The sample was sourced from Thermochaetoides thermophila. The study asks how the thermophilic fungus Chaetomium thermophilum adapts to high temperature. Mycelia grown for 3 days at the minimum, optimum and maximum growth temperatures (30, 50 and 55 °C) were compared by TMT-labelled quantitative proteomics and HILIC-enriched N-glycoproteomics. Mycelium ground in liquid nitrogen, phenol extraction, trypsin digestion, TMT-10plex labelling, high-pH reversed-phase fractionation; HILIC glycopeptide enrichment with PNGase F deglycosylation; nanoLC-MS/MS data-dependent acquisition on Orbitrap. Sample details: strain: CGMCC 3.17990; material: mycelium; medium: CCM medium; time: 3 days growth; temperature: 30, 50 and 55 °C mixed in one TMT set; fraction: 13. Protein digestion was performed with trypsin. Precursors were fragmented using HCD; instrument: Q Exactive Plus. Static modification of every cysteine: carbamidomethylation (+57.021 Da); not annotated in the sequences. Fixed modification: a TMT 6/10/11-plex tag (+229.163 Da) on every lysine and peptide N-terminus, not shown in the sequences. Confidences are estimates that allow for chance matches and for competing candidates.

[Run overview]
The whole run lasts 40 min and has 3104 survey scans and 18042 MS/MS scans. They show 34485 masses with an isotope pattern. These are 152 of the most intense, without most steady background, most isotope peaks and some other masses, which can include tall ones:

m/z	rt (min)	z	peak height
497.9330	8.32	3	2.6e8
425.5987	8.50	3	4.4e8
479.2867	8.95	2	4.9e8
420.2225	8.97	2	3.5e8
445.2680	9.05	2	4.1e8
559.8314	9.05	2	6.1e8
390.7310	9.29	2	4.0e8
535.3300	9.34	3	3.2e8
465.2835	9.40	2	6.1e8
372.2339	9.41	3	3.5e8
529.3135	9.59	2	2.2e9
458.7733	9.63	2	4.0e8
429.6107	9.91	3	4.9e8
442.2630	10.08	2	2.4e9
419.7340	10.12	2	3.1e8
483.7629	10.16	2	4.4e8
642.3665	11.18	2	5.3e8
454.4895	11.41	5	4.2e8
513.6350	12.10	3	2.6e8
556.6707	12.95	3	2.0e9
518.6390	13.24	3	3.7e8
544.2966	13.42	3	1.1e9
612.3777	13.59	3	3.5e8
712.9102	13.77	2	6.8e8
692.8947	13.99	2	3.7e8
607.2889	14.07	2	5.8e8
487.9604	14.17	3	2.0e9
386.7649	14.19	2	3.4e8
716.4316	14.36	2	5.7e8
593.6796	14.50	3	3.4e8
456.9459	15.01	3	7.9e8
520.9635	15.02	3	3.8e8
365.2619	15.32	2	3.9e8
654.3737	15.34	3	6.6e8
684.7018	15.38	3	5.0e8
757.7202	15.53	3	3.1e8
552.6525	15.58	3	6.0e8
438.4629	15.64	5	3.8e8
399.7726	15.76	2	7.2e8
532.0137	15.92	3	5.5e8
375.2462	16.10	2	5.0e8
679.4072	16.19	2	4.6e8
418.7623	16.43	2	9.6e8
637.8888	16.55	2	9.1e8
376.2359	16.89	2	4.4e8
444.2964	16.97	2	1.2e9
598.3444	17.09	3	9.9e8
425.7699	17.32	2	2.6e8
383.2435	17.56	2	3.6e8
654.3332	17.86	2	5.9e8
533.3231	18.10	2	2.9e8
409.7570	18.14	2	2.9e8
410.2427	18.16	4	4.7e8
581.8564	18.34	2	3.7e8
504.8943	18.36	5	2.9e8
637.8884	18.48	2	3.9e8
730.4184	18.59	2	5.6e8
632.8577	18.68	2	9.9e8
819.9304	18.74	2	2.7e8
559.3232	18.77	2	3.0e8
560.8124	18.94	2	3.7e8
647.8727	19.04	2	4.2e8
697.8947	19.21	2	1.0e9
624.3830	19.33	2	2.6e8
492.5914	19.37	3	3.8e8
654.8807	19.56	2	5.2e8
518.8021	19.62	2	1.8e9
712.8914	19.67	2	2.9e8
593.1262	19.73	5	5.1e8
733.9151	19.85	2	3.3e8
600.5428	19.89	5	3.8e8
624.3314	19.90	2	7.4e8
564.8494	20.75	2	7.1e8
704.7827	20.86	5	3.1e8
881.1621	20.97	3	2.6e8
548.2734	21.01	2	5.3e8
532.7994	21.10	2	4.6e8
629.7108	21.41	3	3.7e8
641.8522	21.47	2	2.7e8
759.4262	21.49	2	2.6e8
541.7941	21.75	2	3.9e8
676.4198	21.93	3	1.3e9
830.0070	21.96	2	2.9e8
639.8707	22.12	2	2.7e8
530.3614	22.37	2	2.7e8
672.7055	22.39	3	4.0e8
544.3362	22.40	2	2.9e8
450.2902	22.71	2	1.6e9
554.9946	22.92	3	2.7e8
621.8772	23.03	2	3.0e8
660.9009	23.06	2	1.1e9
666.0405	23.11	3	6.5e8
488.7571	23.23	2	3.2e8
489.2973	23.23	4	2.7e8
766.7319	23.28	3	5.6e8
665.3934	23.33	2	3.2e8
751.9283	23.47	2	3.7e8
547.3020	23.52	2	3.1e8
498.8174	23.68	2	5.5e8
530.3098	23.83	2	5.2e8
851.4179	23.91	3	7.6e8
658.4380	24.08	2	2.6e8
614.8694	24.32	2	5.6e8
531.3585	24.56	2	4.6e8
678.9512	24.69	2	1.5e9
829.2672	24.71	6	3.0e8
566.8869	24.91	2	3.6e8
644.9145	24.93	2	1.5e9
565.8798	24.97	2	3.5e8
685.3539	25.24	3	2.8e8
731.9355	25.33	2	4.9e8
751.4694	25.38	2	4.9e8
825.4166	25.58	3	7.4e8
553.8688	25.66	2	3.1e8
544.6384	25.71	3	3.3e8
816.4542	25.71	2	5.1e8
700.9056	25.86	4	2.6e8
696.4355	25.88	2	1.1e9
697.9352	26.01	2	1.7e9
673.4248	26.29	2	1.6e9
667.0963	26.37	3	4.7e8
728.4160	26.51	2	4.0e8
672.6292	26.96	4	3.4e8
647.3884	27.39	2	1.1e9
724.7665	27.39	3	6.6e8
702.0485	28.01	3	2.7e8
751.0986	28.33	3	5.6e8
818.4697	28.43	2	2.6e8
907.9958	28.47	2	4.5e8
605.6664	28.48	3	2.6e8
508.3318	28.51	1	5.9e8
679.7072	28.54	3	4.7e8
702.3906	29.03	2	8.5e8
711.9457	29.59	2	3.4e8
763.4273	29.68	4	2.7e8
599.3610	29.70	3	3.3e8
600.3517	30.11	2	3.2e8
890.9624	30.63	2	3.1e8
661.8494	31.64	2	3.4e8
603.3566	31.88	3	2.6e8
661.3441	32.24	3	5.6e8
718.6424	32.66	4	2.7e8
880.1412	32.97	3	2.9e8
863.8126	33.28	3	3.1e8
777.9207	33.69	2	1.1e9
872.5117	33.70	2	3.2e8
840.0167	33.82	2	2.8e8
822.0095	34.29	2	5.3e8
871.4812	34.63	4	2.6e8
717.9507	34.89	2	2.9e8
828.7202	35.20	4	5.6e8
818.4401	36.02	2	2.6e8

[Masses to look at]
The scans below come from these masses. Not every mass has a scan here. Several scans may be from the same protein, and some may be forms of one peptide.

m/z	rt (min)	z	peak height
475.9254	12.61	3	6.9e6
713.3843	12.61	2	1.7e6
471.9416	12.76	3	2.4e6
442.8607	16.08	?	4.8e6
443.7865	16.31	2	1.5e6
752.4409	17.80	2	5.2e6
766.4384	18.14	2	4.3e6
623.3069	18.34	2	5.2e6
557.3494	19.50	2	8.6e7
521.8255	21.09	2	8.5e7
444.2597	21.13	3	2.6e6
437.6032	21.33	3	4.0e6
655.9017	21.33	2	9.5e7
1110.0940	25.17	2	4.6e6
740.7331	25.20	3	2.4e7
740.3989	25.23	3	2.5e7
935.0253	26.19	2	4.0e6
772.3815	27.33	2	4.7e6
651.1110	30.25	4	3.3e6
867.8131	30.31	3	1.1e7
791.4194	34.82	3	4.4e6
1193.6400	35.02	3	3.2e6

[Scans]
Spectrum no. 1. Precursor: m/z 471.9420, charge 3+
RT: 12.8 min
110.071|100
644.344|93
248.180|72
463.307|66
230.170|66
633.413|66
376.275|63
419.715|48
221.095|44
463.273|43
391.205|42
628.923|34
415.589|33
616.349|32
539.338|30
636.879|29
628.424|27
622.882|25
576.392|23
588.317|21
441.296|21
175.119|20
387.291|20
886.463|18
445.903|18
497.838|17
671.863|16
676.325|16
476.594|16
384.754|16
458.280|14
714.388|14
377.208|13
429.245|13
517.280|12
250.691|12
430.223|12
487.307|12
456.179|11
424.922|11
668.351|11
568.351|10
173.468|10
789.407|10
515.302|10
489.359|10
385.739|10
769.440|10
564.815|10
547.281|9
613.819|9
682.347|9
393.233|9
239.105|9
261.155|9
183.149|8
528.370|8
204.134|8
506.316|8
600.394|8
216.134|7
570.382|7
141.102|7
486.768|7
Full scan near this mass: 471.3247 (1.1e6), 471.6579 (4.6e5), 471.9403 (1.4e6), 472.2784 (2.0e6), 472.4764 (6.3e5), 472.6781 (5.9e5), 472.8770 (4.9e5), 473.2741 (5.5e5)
Candidate peptides:
1. IDGEHGISK 99%
Source protein: Zn(2)-C6 fungal-type domain-containing protein (CTHT_0041390, G0SA88, Chaetomium thermophilum)
Interpreted peaks: 110.071 (imm H), 230.170 (whole tag), 376.275 (y1), 385.739 (y5++), 391.205 (b5++), 419.715 (b6++), 458.280 (b2), 463.307 (y2), 487.307 (a3), 515.302 (b3), 576.392 (y3), 616.349 (a4), 633.413 (y4), 644.344 (b4)

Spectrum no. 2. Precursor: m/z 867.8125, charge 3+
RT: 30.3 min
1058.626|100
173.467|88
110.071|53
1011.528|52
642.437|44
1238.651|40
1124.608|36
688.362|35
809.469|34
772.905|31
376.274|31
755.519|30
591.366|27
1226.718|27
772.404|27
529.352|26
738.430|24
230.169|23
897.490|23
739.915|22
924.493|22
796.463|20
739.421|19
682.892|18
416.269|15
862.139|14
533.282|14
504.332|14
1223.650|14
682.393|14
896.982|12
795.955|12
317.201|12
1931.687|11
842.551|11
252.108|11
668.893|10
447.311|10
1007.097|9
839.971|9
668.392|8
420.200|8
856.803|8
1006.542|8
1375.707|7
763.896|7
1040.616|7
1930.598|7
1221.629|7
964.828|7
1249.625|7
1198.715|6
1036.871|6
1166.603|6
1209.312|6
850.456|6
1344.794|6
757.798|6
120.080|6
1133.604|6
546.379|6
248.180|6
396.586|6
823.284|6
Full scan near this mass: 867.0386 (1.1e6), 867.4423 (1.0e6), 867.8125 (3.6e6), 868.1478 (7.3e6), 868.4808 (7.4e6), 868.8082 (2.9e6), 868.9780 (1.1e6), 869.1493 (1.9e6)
Candidate peptides:
1. SVLLLSTDPAHNLSDAFSQK 99%
Source protein: Arsenite translocating ATPase-like protein (CTHT_0061710, G0SFE0, Chaetomium thermophilum)
Interpreted peaks: 110.071 (imm H), 120.080 (imm F), 230.169 (whole tag), 252.108 (internal HN), 317.201 (b1), 376.274 (y1), 416.269 (b2), 420.200 (internal PAHN), 504.332 (y2), 529.352 (b3), 533.282 (internal PAHNL), 591.366 (y3), 642.437 (b4), 682.393 (b11++), 682.892 (b11++ iso1), 688.362 (y10++), 738.430 (y4), 755.519 (b5), 763.896 (y12-NH3++), 772.404 (y12++), 772.905 (y12++ iso1), 795.955 (b13++), 796.463 (b13++ iso1), 809.469 (y5), 842.551 (b6), 862.139 (precursor-NH3+++), 896.982 (b15++), 897.490 (b15++ iso1), 924.493 (y6), 1011.528 (y7), 1040.616 (b8-H2O), 1058.626 (b8), 1124.608 (y8), 1198.715 (a10), 1221.629 (y9-NH3), 1226.718 (b10), 1238.651 (y9), 1375.707 (y10)

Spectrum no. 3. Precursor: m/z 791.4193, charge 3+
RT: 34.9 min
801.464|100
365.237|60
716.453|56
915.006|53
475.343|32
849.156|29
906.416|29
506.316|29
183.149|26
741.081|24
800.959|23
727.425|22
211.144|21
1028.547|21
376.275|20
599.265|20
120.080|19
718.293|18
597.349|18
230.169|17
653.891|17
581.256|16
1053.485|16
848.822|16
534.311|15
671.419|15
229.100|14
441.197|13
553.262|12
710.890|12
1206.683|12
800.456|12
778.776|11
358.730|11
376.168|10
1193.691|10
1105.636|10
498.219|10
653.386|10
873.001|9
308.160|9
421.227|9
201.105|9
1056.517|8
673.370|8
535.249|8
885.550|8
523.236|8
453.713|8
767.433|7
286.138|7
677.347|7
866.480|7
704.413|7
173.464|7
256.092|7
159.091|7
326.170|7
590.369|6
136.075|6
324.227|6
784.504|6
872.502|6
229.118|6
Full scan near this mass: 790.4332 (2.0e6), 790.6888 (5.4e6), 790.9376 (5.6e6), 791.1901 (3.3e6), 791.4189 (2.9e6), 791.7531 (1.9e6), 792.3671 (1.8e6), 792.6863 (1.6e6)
Candidate peptides:
1. ATSGMNDFITGYTLGLIGGVR 90%
Source protein: choline-phosphate cytidylyltransferase (CTHT_0045960, G0S9I0, Chaetomium thermophilum)
Interpreted peaks: 120.080 (imm F), 136.075 (imm Y), 230.169 (whole tag), 671.419 (y7), 677.347 (b5), 784.504 (y8), 885.550 (y9), 906.416 (b7), 1053.485 (b8), 1105.636 (y11), 1206.683 (y12)

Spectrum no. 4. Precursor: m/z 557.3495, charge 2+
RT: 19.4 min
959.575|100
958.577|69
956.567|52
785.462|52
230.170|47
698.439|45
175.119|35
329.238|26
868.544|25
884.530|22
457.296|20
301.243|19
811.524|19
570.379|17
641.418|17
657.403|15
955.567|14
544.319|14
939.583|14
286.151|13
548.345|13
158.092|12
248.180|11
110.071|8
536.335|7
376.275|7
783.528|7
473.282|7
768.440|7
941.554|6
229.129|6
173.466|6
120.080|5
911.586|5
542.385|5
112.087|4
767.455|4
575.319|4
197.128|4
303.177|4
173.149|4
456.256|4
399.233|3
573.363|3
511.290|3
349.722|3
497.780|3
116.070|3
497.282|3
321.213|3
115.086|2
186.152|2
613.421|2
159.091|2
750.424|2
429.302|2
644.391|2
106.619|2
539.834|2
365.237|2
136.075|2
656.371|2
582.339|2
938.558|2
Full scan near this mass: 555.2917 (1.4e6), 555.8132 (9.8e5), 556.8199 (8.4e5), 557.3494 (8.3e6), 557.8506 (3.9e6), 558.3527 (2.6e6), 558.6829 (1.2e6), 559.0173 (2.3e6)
Candidate peptides:
1. VQLAGLGAR 99%
Source protein: Aminomethyltransferase (CTHT_0009890, G0S0G0, Chaetomium thermophilum)
Interpreted peaks: 112.087 (imm R-NH3), 158.092 (y1-NH3), 175.119 (y1), 229.129 (y2-NH3), 230.170 (whole tag), 286.151 (y3-NH3), 301.243 (a1), 303.177 (y3), 329.238 (b1), 399.233 (y4-NH3), 429.302 (a2), 456.256 (y5-NH3), 457.296 (b2), 473.282 (y5), 542.385 (a3), 544.319 (y6), 548.345 (precursor-H2O++), 570.379 (b3), 613.421 (a4), 641.418 (b4), 657.403 (y7), 698.439 (b5), 768.440 (y8-NH3), 783.528 (a6), 785.462 (y8), 811.524 (b6), 868.544 (b7), 911.586 (a8), 939.583 (b8)

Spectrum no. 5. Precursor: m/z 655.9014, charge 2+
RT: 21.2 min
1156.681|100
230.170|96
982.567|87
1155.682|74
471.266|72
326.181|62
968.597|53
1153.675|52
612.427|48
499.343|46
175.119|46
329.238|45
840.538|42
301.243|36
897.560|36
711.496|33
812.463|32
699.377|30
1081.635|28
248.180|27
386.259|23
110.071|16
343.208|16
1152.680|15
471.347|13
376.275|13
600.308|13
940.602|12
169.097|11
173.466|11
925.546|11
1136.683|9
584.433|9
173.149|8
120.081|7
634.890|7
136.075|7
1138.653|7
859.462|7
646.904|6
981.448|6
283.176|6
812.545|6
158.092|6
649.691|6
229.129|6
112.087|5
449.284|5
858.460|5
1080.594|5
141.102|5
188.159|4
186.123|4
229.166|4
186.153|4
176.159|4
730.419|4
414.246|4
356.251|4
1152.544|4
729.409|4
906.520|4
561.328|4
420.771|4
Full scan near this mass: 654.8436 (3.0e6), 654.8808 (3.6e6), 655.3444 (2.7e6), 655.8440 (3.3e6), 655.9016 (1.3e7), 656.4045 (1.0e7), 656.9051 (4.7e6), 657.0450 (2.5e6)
Candidate peptides:
1. VGLIVEGAPAR 99%
Source protein: Aminomethyltransferase (CTHT_0009890, G0S0G0, Chaetomium thermophilum)
Interpreted peaks: 112.087 (imm R-NH3), 141.102 (internal AP-CO), 158.092 (y1-NH3), 169.097 (internal AP), 175.119 (y1), 229.129 (y2-NH3), 230.170 (whole tag), 301.243 (a1), 326.181 (y3-NH3), 329.238 (b1), 343.208 (y3), 386.259 (b2), 414.246 (y4), 471.266 (y5), 471.347 (a3), 499.343 (b3), 584.433 (a4), 600.308 (y6), 612.427 (b4), 699.377 (y7), 711.496 (b5), 812.463 (y8), 812.545 (a6), 840.538 (b6), 897.560 (b7), 925.546 (y9), 940.602 (a8), 968.597 (b8), 982.567 (y10), 1136.683 (b10)

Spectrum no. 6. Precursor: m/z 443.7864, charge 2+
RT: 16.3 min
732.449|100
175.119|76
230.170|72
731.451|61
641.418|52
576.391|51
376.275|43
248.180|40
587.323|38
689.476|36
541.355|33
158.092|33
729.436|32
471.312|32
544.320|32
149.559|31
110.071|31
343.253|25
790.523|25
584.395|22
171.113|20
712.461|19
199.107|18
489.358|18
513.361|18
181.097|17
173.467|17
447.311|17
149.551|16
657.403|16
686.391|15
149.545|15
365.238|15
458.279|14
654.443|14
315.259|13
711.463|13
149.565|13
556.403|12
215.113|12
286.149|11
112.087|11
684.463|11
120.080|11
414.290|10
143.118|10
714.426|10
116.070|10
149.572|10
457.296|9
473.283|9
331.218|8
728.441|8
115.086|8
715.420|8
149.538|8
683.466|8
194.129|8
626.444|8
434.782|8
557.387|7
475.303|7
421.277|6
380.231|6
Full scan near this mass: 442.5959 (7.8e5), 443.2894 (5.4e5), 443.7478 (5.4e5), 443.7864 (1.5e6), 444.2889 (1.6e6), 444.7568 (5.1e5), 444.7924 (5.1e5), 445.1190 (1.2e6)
Compared with scan 4, this peptide measures about 227.13 Da lighter. The peaks in common include scan 4's y1, y5 and y6. Moved by the same mass: that scan's b3 to 343.253 (b1 here), b4 to 414.290 (b2 here), b5 to 471.312 (b3 here), b6 to 584.395 (b4 here), b7 to 641.418 (b5 here).
Candidate peptides:
1. LAGLGAR 99%
Source protein: Aminomethyltransferase (CTHT_0009890, G0S0G0, Chaetomium thermophilum)
Interpreted peaks: 112.087 (imm R-NH3), 158.092 (y1-NH3), 175.119 (y1), 230.170 (whole tag), 286.149 (y3-NH3), 315.259 (a1), 343.253 (b1), 414.290 (b2), 434.782 (precursor-H2O++), 471.312 (b3), 473.283 (y5), 544.320 (y6), 556.403 (a4), 584.395 (b4), 641.418 (b5), 684.463 (a6), 712.461 (b6)

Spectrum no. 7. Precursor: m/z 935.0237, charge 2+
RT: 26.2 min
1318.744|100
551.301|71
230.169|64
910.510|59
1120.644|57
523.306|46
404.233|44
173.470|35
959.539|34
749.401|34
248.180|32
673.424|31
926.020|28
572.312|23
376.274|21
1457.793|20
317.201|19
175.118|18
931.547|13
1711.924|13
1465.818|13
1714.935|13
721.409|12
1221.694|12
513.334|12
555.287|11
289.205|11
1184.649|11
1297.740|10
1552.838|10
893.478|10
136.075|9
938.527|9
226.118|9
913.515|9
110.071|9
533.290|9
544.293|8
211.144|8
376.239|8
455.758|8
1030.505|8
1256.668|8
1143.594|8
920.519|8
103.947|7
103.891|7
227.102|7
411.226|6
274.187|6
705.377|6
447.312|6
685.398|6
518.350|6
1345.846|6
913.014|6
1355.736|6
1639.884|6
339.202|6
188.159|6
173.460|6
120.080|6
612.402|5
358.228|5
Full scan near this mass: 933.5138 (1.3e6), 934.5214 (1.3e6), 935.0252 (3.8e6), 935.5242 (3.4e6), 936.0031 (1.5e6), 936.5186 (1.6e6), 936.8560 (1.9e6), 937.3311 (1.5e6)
Candidate peptides:
1. SSFPTPLPQLPSNVR 99%
Source protein: mRNA export factor MEX67 (CTHT_0059630, G0SET4, Chaetomium thermophilum)
Interpreted peaks: 120.080 (imm F), 175.118 (y1), 211.144 (internal PL), 226.118 (internal PQ), 230.169 (whole tag), 274.187 (y2), 289.205 (a1), 317.201 (b1), 339.202 (internal LPQ), 376.239 (a2), 404.233 (b2), 455.758 (y8++), 523.306 (a3), 533.290 (b3-H2O), 551.301 (b3), 555.287 (y5-NH3), 572.312 (y5), 685.398 (y6), 721.409 (a5), 749.401 (b5), 893.478 (y8-NH3), 910.510 (y8), 926.020 (precursor-H2O++), 931.547 (a7), 959.539 (b7), 1120.644 (y10), 1184.649 (b9), 1221.694 (y11), 1297.740 (b10), 1318.744 (y12), 1465.818 (y13), 1552.838 (y14)

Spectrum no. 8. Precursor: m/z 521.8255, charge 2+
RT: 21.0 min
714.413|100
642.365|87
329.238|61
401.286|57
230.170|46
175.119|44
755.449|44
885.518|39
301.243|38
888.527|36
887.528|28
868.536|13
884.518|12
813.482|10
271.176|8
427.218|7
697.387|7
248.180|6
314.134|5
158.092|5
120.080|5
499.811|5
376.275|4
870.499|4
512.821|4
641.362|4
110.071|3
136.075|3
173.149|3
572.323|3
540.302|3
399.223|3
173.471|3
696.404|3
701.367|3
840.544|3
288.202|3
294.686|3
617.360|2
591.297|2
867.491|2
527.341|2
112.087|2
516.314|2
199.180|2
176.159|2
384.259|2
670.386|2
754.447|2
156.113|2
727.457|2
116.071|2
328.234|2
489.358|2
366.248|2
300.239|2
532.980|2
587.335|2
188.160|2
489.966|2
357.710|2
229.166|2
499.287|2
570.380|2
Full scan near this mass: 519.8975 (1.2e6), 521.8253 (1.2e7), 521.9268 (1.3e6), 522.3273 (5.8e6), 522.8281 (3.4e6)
Candidate peptides:
1. VPTDLIR 99%
Source protein: Methylenetetrahydrofolate dehydrogenase [NAD(+)] (CTHT_0009210, G0S093, Chaetomium thermophilum)
Interpreted peaks: 112.087 (imm R-NH3), 158.092 (y1-NH3), 175.119 (y1), 230.170 (whole tag), 271.176 (y2-NH3), 288.202 (y2), 301.243 (a1), 314.134 (internal PTD), 329.238 (b1), 357.710 (y6++), 384.259 (y3-NH3), 401.286 (y3), 427.218 (internal PTDL), 499.287 (y4-NH3), 512.821 (precursor-H2O++), 516.314 (y4), 527.341 (b3), 540.302 (internal PTDLI), 617.360 (y5), 642.365 (b4), 696.404 (y6-H2O), 697.387 (y6-NH3), 714.413 (y6), 727.457 (a5), 755.449 (b5), 868.536 (b6)

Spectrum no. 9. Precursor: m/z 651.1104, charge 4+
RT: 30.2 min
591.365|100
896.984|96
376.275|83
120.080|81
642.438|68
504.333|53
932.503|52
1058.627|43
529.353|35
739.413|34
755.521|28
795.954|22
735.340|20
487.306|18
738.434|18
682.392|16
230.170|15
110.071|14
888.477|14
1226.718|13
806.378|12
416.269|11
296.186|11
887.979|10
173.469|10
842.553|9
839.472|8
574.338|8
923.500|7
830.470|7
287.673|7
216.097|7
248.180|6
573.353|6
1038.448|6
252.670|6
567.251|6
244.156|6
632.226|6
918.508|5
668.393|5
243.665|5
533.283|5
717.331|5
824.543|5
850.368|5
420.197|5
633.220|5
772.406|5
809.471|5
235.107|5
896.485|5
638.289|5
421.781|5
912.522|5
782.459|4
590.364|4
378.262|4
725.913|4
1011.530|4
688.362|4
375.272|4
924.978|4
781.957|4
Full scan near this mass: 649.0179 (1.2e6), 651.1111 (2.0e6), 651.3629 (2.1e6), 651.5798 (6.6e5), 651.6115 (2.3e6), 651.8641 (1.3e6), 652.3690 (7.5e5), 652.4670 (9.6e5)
Same neutral mass as scan 2, in a different charge state and at about the same time. Recurring here: scan 2's y1, y2, y3, y4, y5, y7, y10++ and y12++.
Candidate peptides:
1. SVLLLSTDPAHNLSDAFSQK 99%
Source protein: Arsenite translocating ATPase-like protein (CTHT_0061710, G0SFE0, Chaetomium thermophilum)
Interpreted peaks: 110.071 (imm H), 120.080 (imm F), 216.097 (internal SQ), 230.170 (whole tag), 235.107 (internal FS), 244.156 (y2-NH3++), 252.670 (y2++), 287.673 (y3-NH3++), 296.186 (y3++), 376.275 (y1), 416.269 (b2), 420.197 (internal PAHN), 487.306 (y2-NH3), 504.333 (y2), 529.353 (b3), 533.283 (internal PAHNL), 573.353 (y3-H2O), 574.338 (y3-NH3), 591.365 (y3), 642.438 (b4), 682.392 (b11++), 688.362 (y10++), 738.434 (y4), 739.413 (b12++), 755.521 (b5), 772.406 (y12++), 795.954 (b13++), 809.471 (y5), 824.543 (b6-H2O), 830.470 (b14-H2O++), 839.472 (b14++), 842.553 (b6), 887.979 (b15-H2O++), 888.477 (b15-NH3++), 896.984 (b15++), 923.500 (b16-H2O++), 932.503 (b16++), 1011.530 (y7), 1058.627 (b8), 1226.718 (b10)

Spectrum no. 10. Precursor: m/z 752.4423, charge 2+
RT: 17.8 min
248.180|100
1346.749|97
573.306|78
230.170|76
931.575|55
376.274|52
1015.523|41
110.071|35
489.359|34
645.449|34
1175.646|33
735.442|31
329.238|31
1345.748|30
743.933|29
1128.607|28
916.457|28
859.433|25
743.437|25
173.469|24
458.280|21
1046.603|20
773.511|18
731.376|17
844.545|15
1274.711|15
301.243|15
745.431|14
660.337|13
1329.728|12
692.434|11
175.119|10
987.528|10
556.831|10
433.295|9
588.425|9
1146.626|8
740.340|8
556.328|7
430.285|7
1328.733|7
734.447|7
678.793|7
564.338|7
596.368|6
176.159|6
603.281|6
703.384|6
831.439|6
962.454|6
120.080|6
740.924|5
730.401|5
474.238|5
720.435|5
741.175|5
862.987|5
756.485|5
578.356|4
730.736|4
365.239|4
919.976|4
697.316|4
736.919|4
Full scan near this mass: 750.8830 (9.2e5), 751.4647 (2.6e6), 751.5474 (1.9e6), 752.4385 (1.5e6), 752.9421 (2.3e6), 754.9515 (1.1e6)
Candidate peptides:
1. VEDSAQGVLK 99%
Source protein: Uncharacterized protein (CTHT_0055470, G0SC08, Chaetomium thermophilum)
Interpreted peaks: 230.170 (whole tag), 301.243 (a1), 329.238 (b1), 376.274 (y1), 430.285 (a2), 458.280 (b2), 489.359 (y2), 573.306 (b3), 588.425 (y3), 645.449 (y4), 660.337 (b4), 703.384 (a5), 731.376 (b5), 743.437 (precursor-H2O++), 743.933 (precursor-NH3++), 756.485 (y5-NH3), 773.511 (y5), 831.439 (a6), 844.545 (y6), 859.433 (b6), 916.457 (b7), 931.575 (y7), 987.528 (a8), 1015.523 (b8), 1046.603 (y8), 1128.607 (b9), 1175.646 (y9)

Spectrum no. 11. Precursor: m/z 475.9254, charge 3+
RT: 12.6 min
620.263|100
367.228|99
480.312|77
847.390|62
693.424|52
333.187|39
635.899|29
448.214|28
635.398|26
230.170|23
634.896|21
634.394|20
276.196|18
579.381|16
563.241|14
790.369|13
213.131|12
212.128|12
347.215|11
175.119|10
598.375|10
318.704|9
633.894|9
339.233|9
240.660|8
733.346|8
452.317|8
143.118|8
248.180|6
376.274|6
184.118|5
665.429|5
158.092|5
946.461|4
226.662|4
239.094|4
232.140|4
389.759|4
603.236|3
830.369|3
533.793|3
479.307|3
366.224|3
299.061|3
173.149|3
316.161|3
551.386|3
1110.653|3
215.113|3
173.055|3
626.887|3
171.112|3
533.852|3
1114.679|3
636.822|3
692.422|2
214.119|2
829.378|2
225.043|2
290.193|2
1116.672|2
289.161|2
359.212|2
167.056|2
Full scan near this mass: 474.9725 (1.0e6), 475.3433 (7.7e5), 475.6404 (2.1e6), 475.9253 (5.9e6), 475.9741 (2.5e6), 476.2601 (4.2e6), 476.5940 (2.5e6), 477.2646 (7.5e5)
Candidate peptides:
1. HLVGGIGDDTGR 99%
Source protein: Putative motor protein (CTHT_0010980, G0S0R6, Chaetomium thermophilum)
Interpreted peaks: 143.118 (internal GI-CO), 158.092 (y1-NH3), 171.112 (internal GI), 173.055 (internal GD), 175.119 (y1), 184.118 (b1++), 214.119 (internal VGG), 215.113 (y2-NH3), 230.170 (whole tag), 232.140 (y2), 240.660 (b2++), 290.193 (b3++), 316.161 (y3-NH3), 318.704 (b4++), 333.187 (y3), 339.233 (a1), 347.215 (b5++), 367.228 (b1), 448.214 (y4), 452.317 (a2), 480.312 (b2), 551.386 (a3), 563.241 (y5), 579.381 (b3), 603.236 (y6-NH3), 620.263 (y6), 665.429 (a5), 693.424 (b5), 733.346 (y7), 790.369 (y8), 829.378 (y9-H2O), 830.369 (y9-NH3), 847.390 (y9), 946.461 (y10)

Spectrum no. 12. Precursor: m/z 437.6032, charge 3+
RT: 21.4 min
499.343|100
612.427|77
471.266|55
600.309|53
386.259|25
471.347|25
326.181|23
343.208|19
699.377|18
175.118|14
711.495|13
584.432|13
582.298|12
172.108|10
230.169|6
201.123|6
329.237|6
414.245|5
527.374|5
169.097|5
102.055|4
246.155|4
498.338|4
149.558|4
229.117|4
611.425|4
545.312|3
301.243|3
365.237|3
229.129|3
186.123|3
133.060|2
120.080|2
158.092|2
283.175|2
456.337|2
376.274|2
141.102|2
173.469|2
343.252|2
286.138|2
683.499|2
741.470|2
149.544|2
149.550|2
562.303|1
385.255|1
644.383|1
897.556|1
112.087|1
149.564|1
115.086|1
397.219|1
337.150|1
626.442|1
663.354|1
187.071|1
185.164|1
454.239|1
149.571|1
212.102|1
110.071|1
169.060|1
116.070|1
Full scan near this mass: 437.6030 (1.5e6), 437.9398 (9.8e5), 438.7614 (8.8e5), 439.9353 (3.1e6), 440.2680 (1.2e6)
Same neutral mass as scan 5, in a different charge state and at about the same time. Shared peaks include that scan's b5, b7, y1, y3, y4, y5, y6 and y7.
Candidate peptides:
1. VGLIVEGAPAR 99%
Source protein: Aminomethyltransferase (CTHT_0009890, G0S0G0, Chaetomium thermophilum)
Interpreted peaks: 102.055 (imm E), 112.087 (imm R-NH3), 141.102 (internal AP-CO), 158.092 (y1-NH3), 169.060 (internal EG-H2O), 169.097 (internal AP), 172.108 (y3++), 175.118 (y1), 187.071 (internal EG), 201.123 (internal VE-CO), 229.117 (internal VE), 229.129 (y2-NH3), 230.169 (whole tag), 246.155 (y2), 286.138 (internal VEG), 301.243 (a1), 326.181 (y3-NH3), 329.237 (b1), 343.208 (y3), 386.259 (b2), 397.219 (y4-NH3), 414.245 (y4), 454.239 (y5-NH3), 471.266 (y5), 471.347 (a3), 499.343 (b3), 582.298 (y6-H2O), 584.432 (a4), 600.309 (y6), 612.427 (b4), 683.499 (a5), 699.377 (y7), 711.495 (b5), 897.556 (b7)

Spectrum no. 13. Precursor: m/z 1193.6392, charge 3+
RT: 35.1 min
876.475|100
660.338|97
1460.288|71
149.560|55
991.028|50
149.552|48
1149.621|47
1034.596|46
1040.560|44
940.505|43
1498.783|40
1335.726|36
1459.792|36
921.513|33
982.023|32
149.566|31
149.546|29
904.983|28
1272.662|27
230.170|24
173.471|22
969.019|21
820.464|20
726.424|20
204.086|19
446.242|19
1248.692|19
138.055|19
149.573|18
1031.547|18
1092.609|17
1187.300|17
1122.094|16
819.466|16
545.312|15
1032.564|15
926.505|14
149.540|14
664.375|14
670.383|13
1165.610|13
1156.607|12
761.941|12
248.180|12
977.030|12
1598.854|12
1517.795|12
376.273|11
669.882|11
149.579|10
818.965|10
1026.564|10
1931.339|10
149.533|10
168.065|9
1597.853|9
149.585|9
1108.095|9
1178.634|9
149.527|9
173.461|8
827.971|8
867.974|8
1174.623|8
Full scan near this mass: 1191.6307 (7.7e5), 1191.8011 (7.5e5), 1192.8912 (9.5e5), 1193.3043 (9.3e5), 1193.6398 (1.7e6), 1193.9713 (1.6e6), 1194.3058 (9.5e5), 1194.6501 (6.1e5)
Candidate peptides:
1. SEVN[+0.9840]GRPLAALLANDGATVYSVDITGVQLFTR at M+1 90%
Source protein: Methylenetetrahydrofolate dehydrogenase [NAD(+)] (CTHT_0009210, G0S093, Chaetomium thermophilum)
Interpreted peaks: 230.170 (whole tag), 446.242 (b2), 545.312 (b3), 660.338 (b4), 664.375 (y5), 669.882 (b11++), 670.383 (b11++ iso1), 726.424 (b12++), 761.941 (b13++), 818.965 (b14++), 819.466 (b14++ iso1), 820.464 (y7), 876.475 (b15++), 904.983 (b16++), 921.513 (y8), 940.505 (b17++), 982.023 (b18-H2O++), 991.028 (b18++), 1034.596 (y9), 1040.560 (b19++), 1122.094 (b20++), 1149.621 (y10), 1156.607 (b21-H2O++), 1165.610 (b21++), 1187.300 (precursor-H2O+++), 1248.692 (y11), 1272.662 (b23++), 1335.726 (y12), 1459.792 (y28++), 1460.288 (y28++ iso1), 1498.783 (y13), 1597.853 (y14), 1598.854 (y14 iso1)

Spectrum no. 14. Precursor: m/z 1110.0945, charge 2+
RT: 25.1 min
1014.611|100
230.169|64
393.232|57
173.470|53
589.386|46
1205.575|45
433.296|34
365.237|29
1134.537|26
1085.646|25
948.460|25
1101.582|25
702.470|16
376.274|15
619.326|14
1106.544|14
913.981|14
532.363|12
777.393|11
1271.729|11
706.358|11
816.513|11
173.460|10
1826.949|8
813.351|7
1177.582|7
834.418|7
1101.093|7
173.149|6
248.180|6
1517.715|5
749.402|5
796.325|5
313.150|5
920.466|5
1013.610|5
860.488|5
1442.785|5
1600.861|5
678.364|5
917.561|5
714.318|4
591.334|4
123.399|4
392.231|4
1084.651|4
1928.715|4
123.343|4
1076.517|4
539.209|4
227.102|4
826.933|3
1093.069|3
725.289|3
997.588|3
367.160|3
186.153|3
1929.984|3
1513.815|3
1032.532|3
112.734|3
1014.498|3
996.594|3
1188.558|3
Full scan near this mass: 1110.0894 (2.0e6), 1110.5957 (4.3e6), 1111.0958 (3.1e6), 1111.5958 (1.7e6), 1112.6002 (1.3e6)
Candidate peptides:
1. YPESAGNWAPTNIGVGK 99%
Source protein: Uncharacterized protein (CTHT_0009310, G0S0A3, Chaetomium thermophilum)
Interpreted peaks: 227.102 (internal PE), 230.169 (whole tag), 313.150 (internal PTN), 365.237 (a1), 376.274 (y1), 393.232 (b1), 433.296 (y2), 532.363 (y3), 589.386 (y4), 591.334 (a3), 619.326 (b3), 678.364 (a4), 702.470 (y5), 706.358 (b4), 749.402 (a5), 777.393 (b5), 816.513 (y6), 834.418 (b6), 913.981 (y16++), 917.561 (y7), 920.466 (a7), 948.460 (b7), 996.594 (y8-H2O), 997.588 (y8-NH3), 1014.611 (y8), 1085.646 (y9), 1101.093 (precursor-H2O++), 1101.582 (precursor-NH3++), 1106.544 (a8), 1134.537 (b8), 1177.582 (a9), 1188.558 (b9-NH3), 1205.575 (b9), 1271.729 (y10), 1442.785 (y12), 1513.815 (y13), 1517.715 (b12), 1600.861 (y14), 1826.949 (y16)

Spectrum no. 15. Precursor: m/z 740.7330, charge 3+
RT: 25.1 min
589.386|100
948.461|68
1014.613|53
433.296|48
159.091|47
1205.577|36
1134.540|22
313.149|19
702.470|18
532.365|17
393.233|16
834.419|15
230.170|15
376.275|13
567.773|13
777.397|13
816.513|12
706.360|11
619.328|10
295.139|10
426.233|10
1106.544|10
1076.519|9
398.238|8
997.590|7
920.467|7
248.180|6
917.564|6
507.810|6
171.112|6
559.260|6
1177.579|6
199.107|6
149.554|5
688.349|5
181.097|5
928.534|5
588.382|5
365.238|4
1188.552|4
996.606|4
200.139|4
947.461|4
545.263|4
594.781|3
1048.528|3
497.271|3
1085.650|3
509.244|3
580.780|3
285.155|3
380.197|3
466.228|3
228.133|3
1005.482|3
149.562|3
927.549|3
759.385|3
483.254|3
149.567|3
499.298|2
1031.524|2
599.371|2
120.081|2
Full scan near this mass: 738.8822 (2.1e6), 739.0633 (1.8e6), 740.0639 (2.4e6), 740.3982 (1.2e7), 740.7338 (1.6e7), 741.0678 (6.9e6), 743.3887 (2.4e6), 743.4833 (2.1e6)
Candidate peptides:
1. YPESAGNWAPTNIGVGK at M+1 99%
Source protein: Uncharacterized protein (CTHT_0009310, G0S0A3, Chaetomium thermophilum)
Interpreted peaks: 159.091 (imm W), 171.112 (internal IG), 181.097 (internal PT-H2O), 199.107 (internal PT), 200.139 (internal NI-CO), 228.133 (internal NI), 230.170 (whole tag), 285.155 (internal NIG), 295.139 (internal PTN-H2O), 313.149 (internal PTN), 365.238 (a1), 376.275 (y1), 393.233 (b1), 426.233 (internal PTNI), 433.296 (y2), 483.254 (internal PTNIG), 499.298 (y8-NH3++), 507.810 (y8++), 532.365 (y3), 589.386 (y4), 619.328 (b3), 688.349 (b4-H2O), 702.470 (y5), 706.360 (b4), 759.385 (b5-H2O), 777.397 (b5), 816.513 (y6), 834.419 (b6), 917.564 (y7), 920.467 (a7), 948.461 (b7), 996.606 (y8-H2O), 997.590 (y8-NH3), 1014.613 (y8), 1085.650 (y9), 1106.544 (a8), 1134.540 (b8), 1177.579 (a9), 1188.552 (b9-NH3), 1205.577 (b9)

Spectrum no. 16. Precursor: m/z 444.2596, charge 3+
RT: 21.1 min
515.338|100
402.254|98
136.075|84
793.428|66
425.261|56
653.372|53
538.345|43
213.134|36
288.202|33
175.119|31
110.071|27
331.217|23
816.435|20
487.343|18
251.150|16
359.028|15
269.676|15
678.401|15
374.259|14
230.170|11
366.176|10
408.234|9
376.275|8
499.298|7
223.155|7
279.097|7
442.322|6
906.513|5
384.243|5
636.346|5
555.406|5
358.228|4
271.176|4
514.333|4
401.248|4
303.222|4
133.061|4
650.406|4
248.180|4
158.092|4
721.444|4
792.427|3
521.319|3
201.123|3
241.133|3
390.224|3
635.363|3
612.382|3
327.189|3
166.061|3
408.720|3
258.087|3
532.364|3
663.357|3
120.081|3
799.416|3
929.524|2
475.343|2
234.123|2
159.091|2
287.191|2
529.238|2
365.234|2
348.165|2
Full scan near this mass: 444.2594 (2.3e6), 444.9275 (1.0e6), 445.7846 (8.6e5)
Candidate peptides:
1. TALYDLHLR 99%
Source protein: Aminomethyltransferase (CTHT_0009890, G0S0G0, Chaetomium thermophilum)
Interpreted peaks: 110.071 (imm H), 136.075 (imm Y), 158.092 (y1-NH3), 175.119 (y1), 213.134 (y3++), 223.155 (internal LH-CO), 230.170 (whole tag), 251.150 (internal LH), 269.676 (y4++), 271.176 (y2-NH3), 279.097 (internal YD), 288.202 (y2), 303.222 (a1), 327.189 (y5++), 331.217 (b1), 366.176 (internal DLH), 374.259 (a2), 384.243 (b2-H2O), 402.254 (b2), 408.234 (y3-NH3), 408.720 (y6++), 425.261 (y3), 487.343 (a3), 515.338 (b3), 521.319 (y4-NH3), 529.238 (internal YDLH), 538.345 (y4), 635.363 (y5-H2O), 636.346 (y5-NH3), 650.406 (a4), 653.372 (y5), 678.401 (b4), 793.428 (b5), 799.416 (y6-NH3), 816.435 (y6), 906.513 (b6), 929.524 (y7)

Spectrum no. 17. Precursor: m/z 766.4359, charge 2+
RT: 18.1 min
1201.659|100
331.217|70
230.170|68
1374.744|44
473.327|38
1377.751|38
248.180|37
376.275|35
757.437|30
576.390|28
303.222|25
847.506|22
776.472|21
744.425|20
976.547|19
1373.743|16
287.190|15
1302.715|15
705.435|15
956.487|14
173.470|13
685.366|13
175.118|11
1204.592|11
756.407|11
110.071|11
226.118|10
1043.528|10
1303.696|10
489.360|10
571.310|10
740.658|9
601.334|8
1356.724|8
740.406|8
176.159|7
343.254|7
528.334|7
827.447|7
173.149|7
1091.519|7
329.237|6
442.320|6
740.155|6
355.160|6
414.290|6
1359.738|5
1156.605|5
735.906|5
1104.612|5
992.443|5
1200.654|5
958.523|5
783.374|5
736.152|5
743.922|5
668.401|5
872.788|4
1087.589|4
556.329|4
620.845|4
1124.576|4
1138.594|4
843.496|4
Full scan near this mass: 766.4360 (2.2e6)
Candidate peptides:
1. TPQEAAESLK 99%
Source protein: mRNA export factor MEX67 (CTHT_0059630, G0SET4, Chaetomium thermophilum)
Interpreted peaks: 226.118 (internal PQ), 230.170 (whole tag), 303.222 (a1), 331.217 (b1), 355.160 (internal PQE), 376.275 (y1), 489.360 (y2), 528.334 (a3), 556.329 (b3), 576.390 (y3), 601.334 (y9++), 685.366 (b4), 705.435 (y4), 756.407 (b5), 757.437 (precursor-H2O++), 776.472 (y5), 827.447 (b6), 847.506 (y6), 956.487 (b7), 976.547 (y7), 1043.528 (b8), 1087.589 (y8-NH3), 1104.612 (y8), 1138.594 (b9-H2O), 1156.605 (b9), 1201.659 (y9)

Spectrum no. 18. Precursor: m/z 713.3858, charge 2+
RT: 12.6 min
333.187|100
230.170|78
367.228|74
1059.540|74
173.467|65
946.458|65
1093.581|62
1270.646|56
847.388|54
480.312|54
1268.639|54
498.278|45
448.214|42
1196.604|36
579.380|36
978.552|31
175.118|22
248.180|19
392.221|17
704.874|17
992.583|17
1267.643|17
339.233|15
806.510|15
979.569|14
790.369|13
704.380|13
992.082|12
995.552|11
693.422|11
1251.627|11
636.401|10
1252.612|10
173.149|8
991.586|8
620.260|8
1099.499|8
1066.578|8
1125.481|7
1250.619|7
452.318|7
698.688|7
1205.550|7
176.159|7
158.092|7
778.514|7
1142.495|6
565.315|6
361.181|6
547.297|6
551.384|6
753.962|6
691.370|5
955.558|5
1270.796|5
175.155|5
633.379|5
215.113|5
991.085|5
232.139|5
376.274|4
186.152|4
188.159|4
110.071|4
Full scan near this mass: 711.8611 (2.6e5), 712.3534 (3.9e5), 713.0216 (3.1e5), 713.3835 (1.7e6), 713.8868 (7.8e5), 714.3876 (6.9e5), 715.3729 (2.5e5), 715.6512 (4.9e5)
Same neutral mass as scan 11, at another charge and at about the same time. Recurring here: that scan's y1, y2, y3, y4, y6, y8, y9 and y10.
Candidate peptides:
1. HLVGGIGDDTGR 99%
Source protein: Putative motor protein (CTHT_0010980, G0S0R6, Chaetomium thermophilum)
Interpreted peaks: 110.071 (imm H), 158.092 (y1-NH3), 175.118 (y1), 215.113 (y2-NH3), 230.170 (whole tag), 232.139 (y2), 333.187 (y3), 339.233 (a1), 367.228 (b1), 448.214 (y4), 452.318 (a2), 480.312 (b2), 547.297 (b9++), 551.384 (a3), 579.380 (b3), 620.260 (y6), 636.401 (b4), 693.422 (b5), 704.380 (precursor-H2O++), 704.874 (precursor-NH3++), 778.514 (a6), 790.369 (y8), 806.510 (b6), 847.388 (y9), 946.458 (y10), 978.552 (b8), 1059.540 (y11), 1093.581 (b9)

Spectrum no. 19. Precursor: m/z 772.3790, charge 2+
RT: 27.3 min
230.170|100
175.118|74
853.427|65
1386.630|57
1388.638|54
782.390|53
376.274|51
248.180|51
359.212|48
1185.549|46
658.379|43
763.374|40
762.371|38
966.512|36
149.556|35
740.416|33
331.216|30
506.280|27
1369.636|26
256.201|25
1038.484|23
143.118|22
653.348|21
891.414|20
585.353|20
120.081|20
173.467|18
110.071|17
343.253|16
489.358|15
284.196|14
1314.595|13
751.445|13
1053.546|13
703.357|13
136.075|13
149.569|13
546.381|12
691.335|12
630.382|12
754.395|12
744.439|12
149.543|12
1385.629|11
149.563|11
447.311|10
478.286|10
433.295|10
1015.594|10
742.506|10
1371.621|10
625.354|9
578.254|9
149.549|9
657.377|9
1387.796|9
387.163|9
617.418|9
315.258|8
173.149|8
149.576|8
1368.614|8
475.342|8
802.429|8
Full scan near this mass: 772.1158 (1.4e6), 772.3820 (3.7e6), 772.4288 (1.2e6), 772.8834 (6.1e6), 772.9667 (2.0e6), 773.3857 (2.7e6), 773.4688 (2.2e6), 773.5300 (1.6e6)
Candidate peptides:
1. EFFEALSSNDR 99%
Source protein: Putative motor protein (CTHT_0010980, G0S0R6, Chaetomium thermophilum)
Interpreted peaks: 120.081 (imm F), 175.118 (y1), 230.170 (whole tag), 331.216 (a1), 359.212 (b1), 387.163 (y3-NH3), 478.286 (a2), 506.280 (b2), 578.254 (y5), 625.354 (a3), 653.348 (b3), 691.335 (y6), 754.395 (a4), 762.371 (y7), 763.374 (precursor-H2O++), 782.390 (b4), 853.427 (b5), 891.414 (y8), 966.512 (b6), 1038.484 (y9), 1053.546 (b7), 1185.549 (y10), 1369.636 (b10)

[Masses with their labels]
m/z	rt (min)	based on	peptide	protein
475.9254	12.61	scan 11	HLVGGIGDDTGR	Putative motor protein (G0S0R6)
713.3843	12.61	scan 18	HLVGGIGDDTGR	Putative motor protein (G0S0R6)
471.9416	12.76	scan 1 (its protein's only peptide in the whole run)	IDGEHGISK	Zn(2)-C6 fungal-type domain-containing protein (G0SA88) (rests on one peptide)
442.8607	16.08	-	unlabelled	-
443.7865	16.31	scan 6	LAGLGAR	Aminomethyltransferase (G0S0G0)
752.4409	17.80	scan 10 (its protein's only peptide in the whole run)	VEDSAQGVLK	Uncharacterized protein (G0SC08) (rests on one peptide)
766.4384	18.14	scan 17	TPQEAAESLK	mRNA export factor MEX67 (G0SET4)
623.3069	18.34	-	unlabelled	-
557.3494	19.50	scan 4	VQLAGLGAR	Aminomethyltransferase (G0S0G0)
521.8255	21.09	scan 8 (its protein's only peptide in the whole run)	VPTDLIR	Methylenetetrahydrofolate dehydrogenase [NAD(+)] (G0S093) (rests on one peptide)
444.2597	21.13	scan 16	TALYDLHLR	Aminomethyltransferase (G0S0G0)
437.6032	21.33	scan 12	VGLIVEGAPAR	Aminomethyltransferase (G0S0G0)
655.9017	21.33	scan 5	VGLIVEGAPAR	Aminomethyltransferase (G0S0G0)
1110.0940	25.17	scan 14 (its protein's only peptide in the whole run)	YPESAGNWAPTNIGVGK	Uncharacterized protein (G0S0A3) (rests on one peptide)
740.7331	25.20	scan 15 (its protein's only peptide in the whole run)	YPESAGNWAPTNIGVGK at M+1	Uncharacterized protein (G0S0A3) (rests on one peptide)
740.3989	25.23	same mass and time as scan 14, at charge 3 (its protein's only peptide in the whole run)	YPESAGNWAPTNIGVGK	Uncharacterized protein (G0S0A3) (rests on one peptide)
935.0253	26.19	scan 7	SSFPTPLPQLPSNVR	mRNA export factor MEX67 (G0SET4)
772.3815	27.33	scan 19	EFFEALSSNDR	Putative motor protein (G0S0R6)
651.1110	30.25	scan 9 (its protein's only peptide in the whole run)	SVLLLSTDPAHNLSDAFSQK	Arsenite translocating ATPase-like protein (G0SFE0) (rests on one peptide)
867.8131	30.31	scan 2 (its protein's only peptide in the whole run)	SVLLLSTDPAHNLSDAFSQK	Arsenite translocating ATPase-like protein (G0SFE0) (rests on one peptide)
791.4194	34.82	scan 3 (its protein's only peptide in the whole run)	ATSGMNDFITGYTLGLIGGVR	choline-phosphate cytidylyltransferase (G0S9I0) (rests on one peptide)
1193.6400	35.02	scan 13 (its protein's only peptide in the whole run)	SEVN[+0.9840]GRPLAALLANDGATVYSVDITGVQLFTR at M+1	Methylenetetrahydrofolate dehydrogenase [NAD(+)] (G0S093) (rests on one peptide)

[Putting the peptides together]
- Scans 4, 5, 6, 12 and 16: 4 peptides of Aminomethyltransferase (CTHT_0009890, G0S0G0, Chaetomium thermophilum). These scans cover residues 85-93, 322-330 and 397-407 of its 481 residues.
- Scans 7 and 17: 2 peptides of mRNA export factor MEX67 (CTHT_0059630, G0SET4, Chaetomium thermophilum). These scans cover residues 352-376 of its 657 residues.
- Scans 8 and 13: 2 peptides of Methylenetetrahydrofolate dehydrogenase [NAD(+)] (CTHT_0009210, G0S093, Chaetomium thermophilum). These scans cover residues 196-227 and 267-273 of its 343 residues.
- Scans 11, 18 and 19: 2 peptides of Putative motor protein (CTHT_0010980, G0S0R6, Chaetomium thermophilum). These scans cover residues 62-72 and 456-467 of its 547 residues.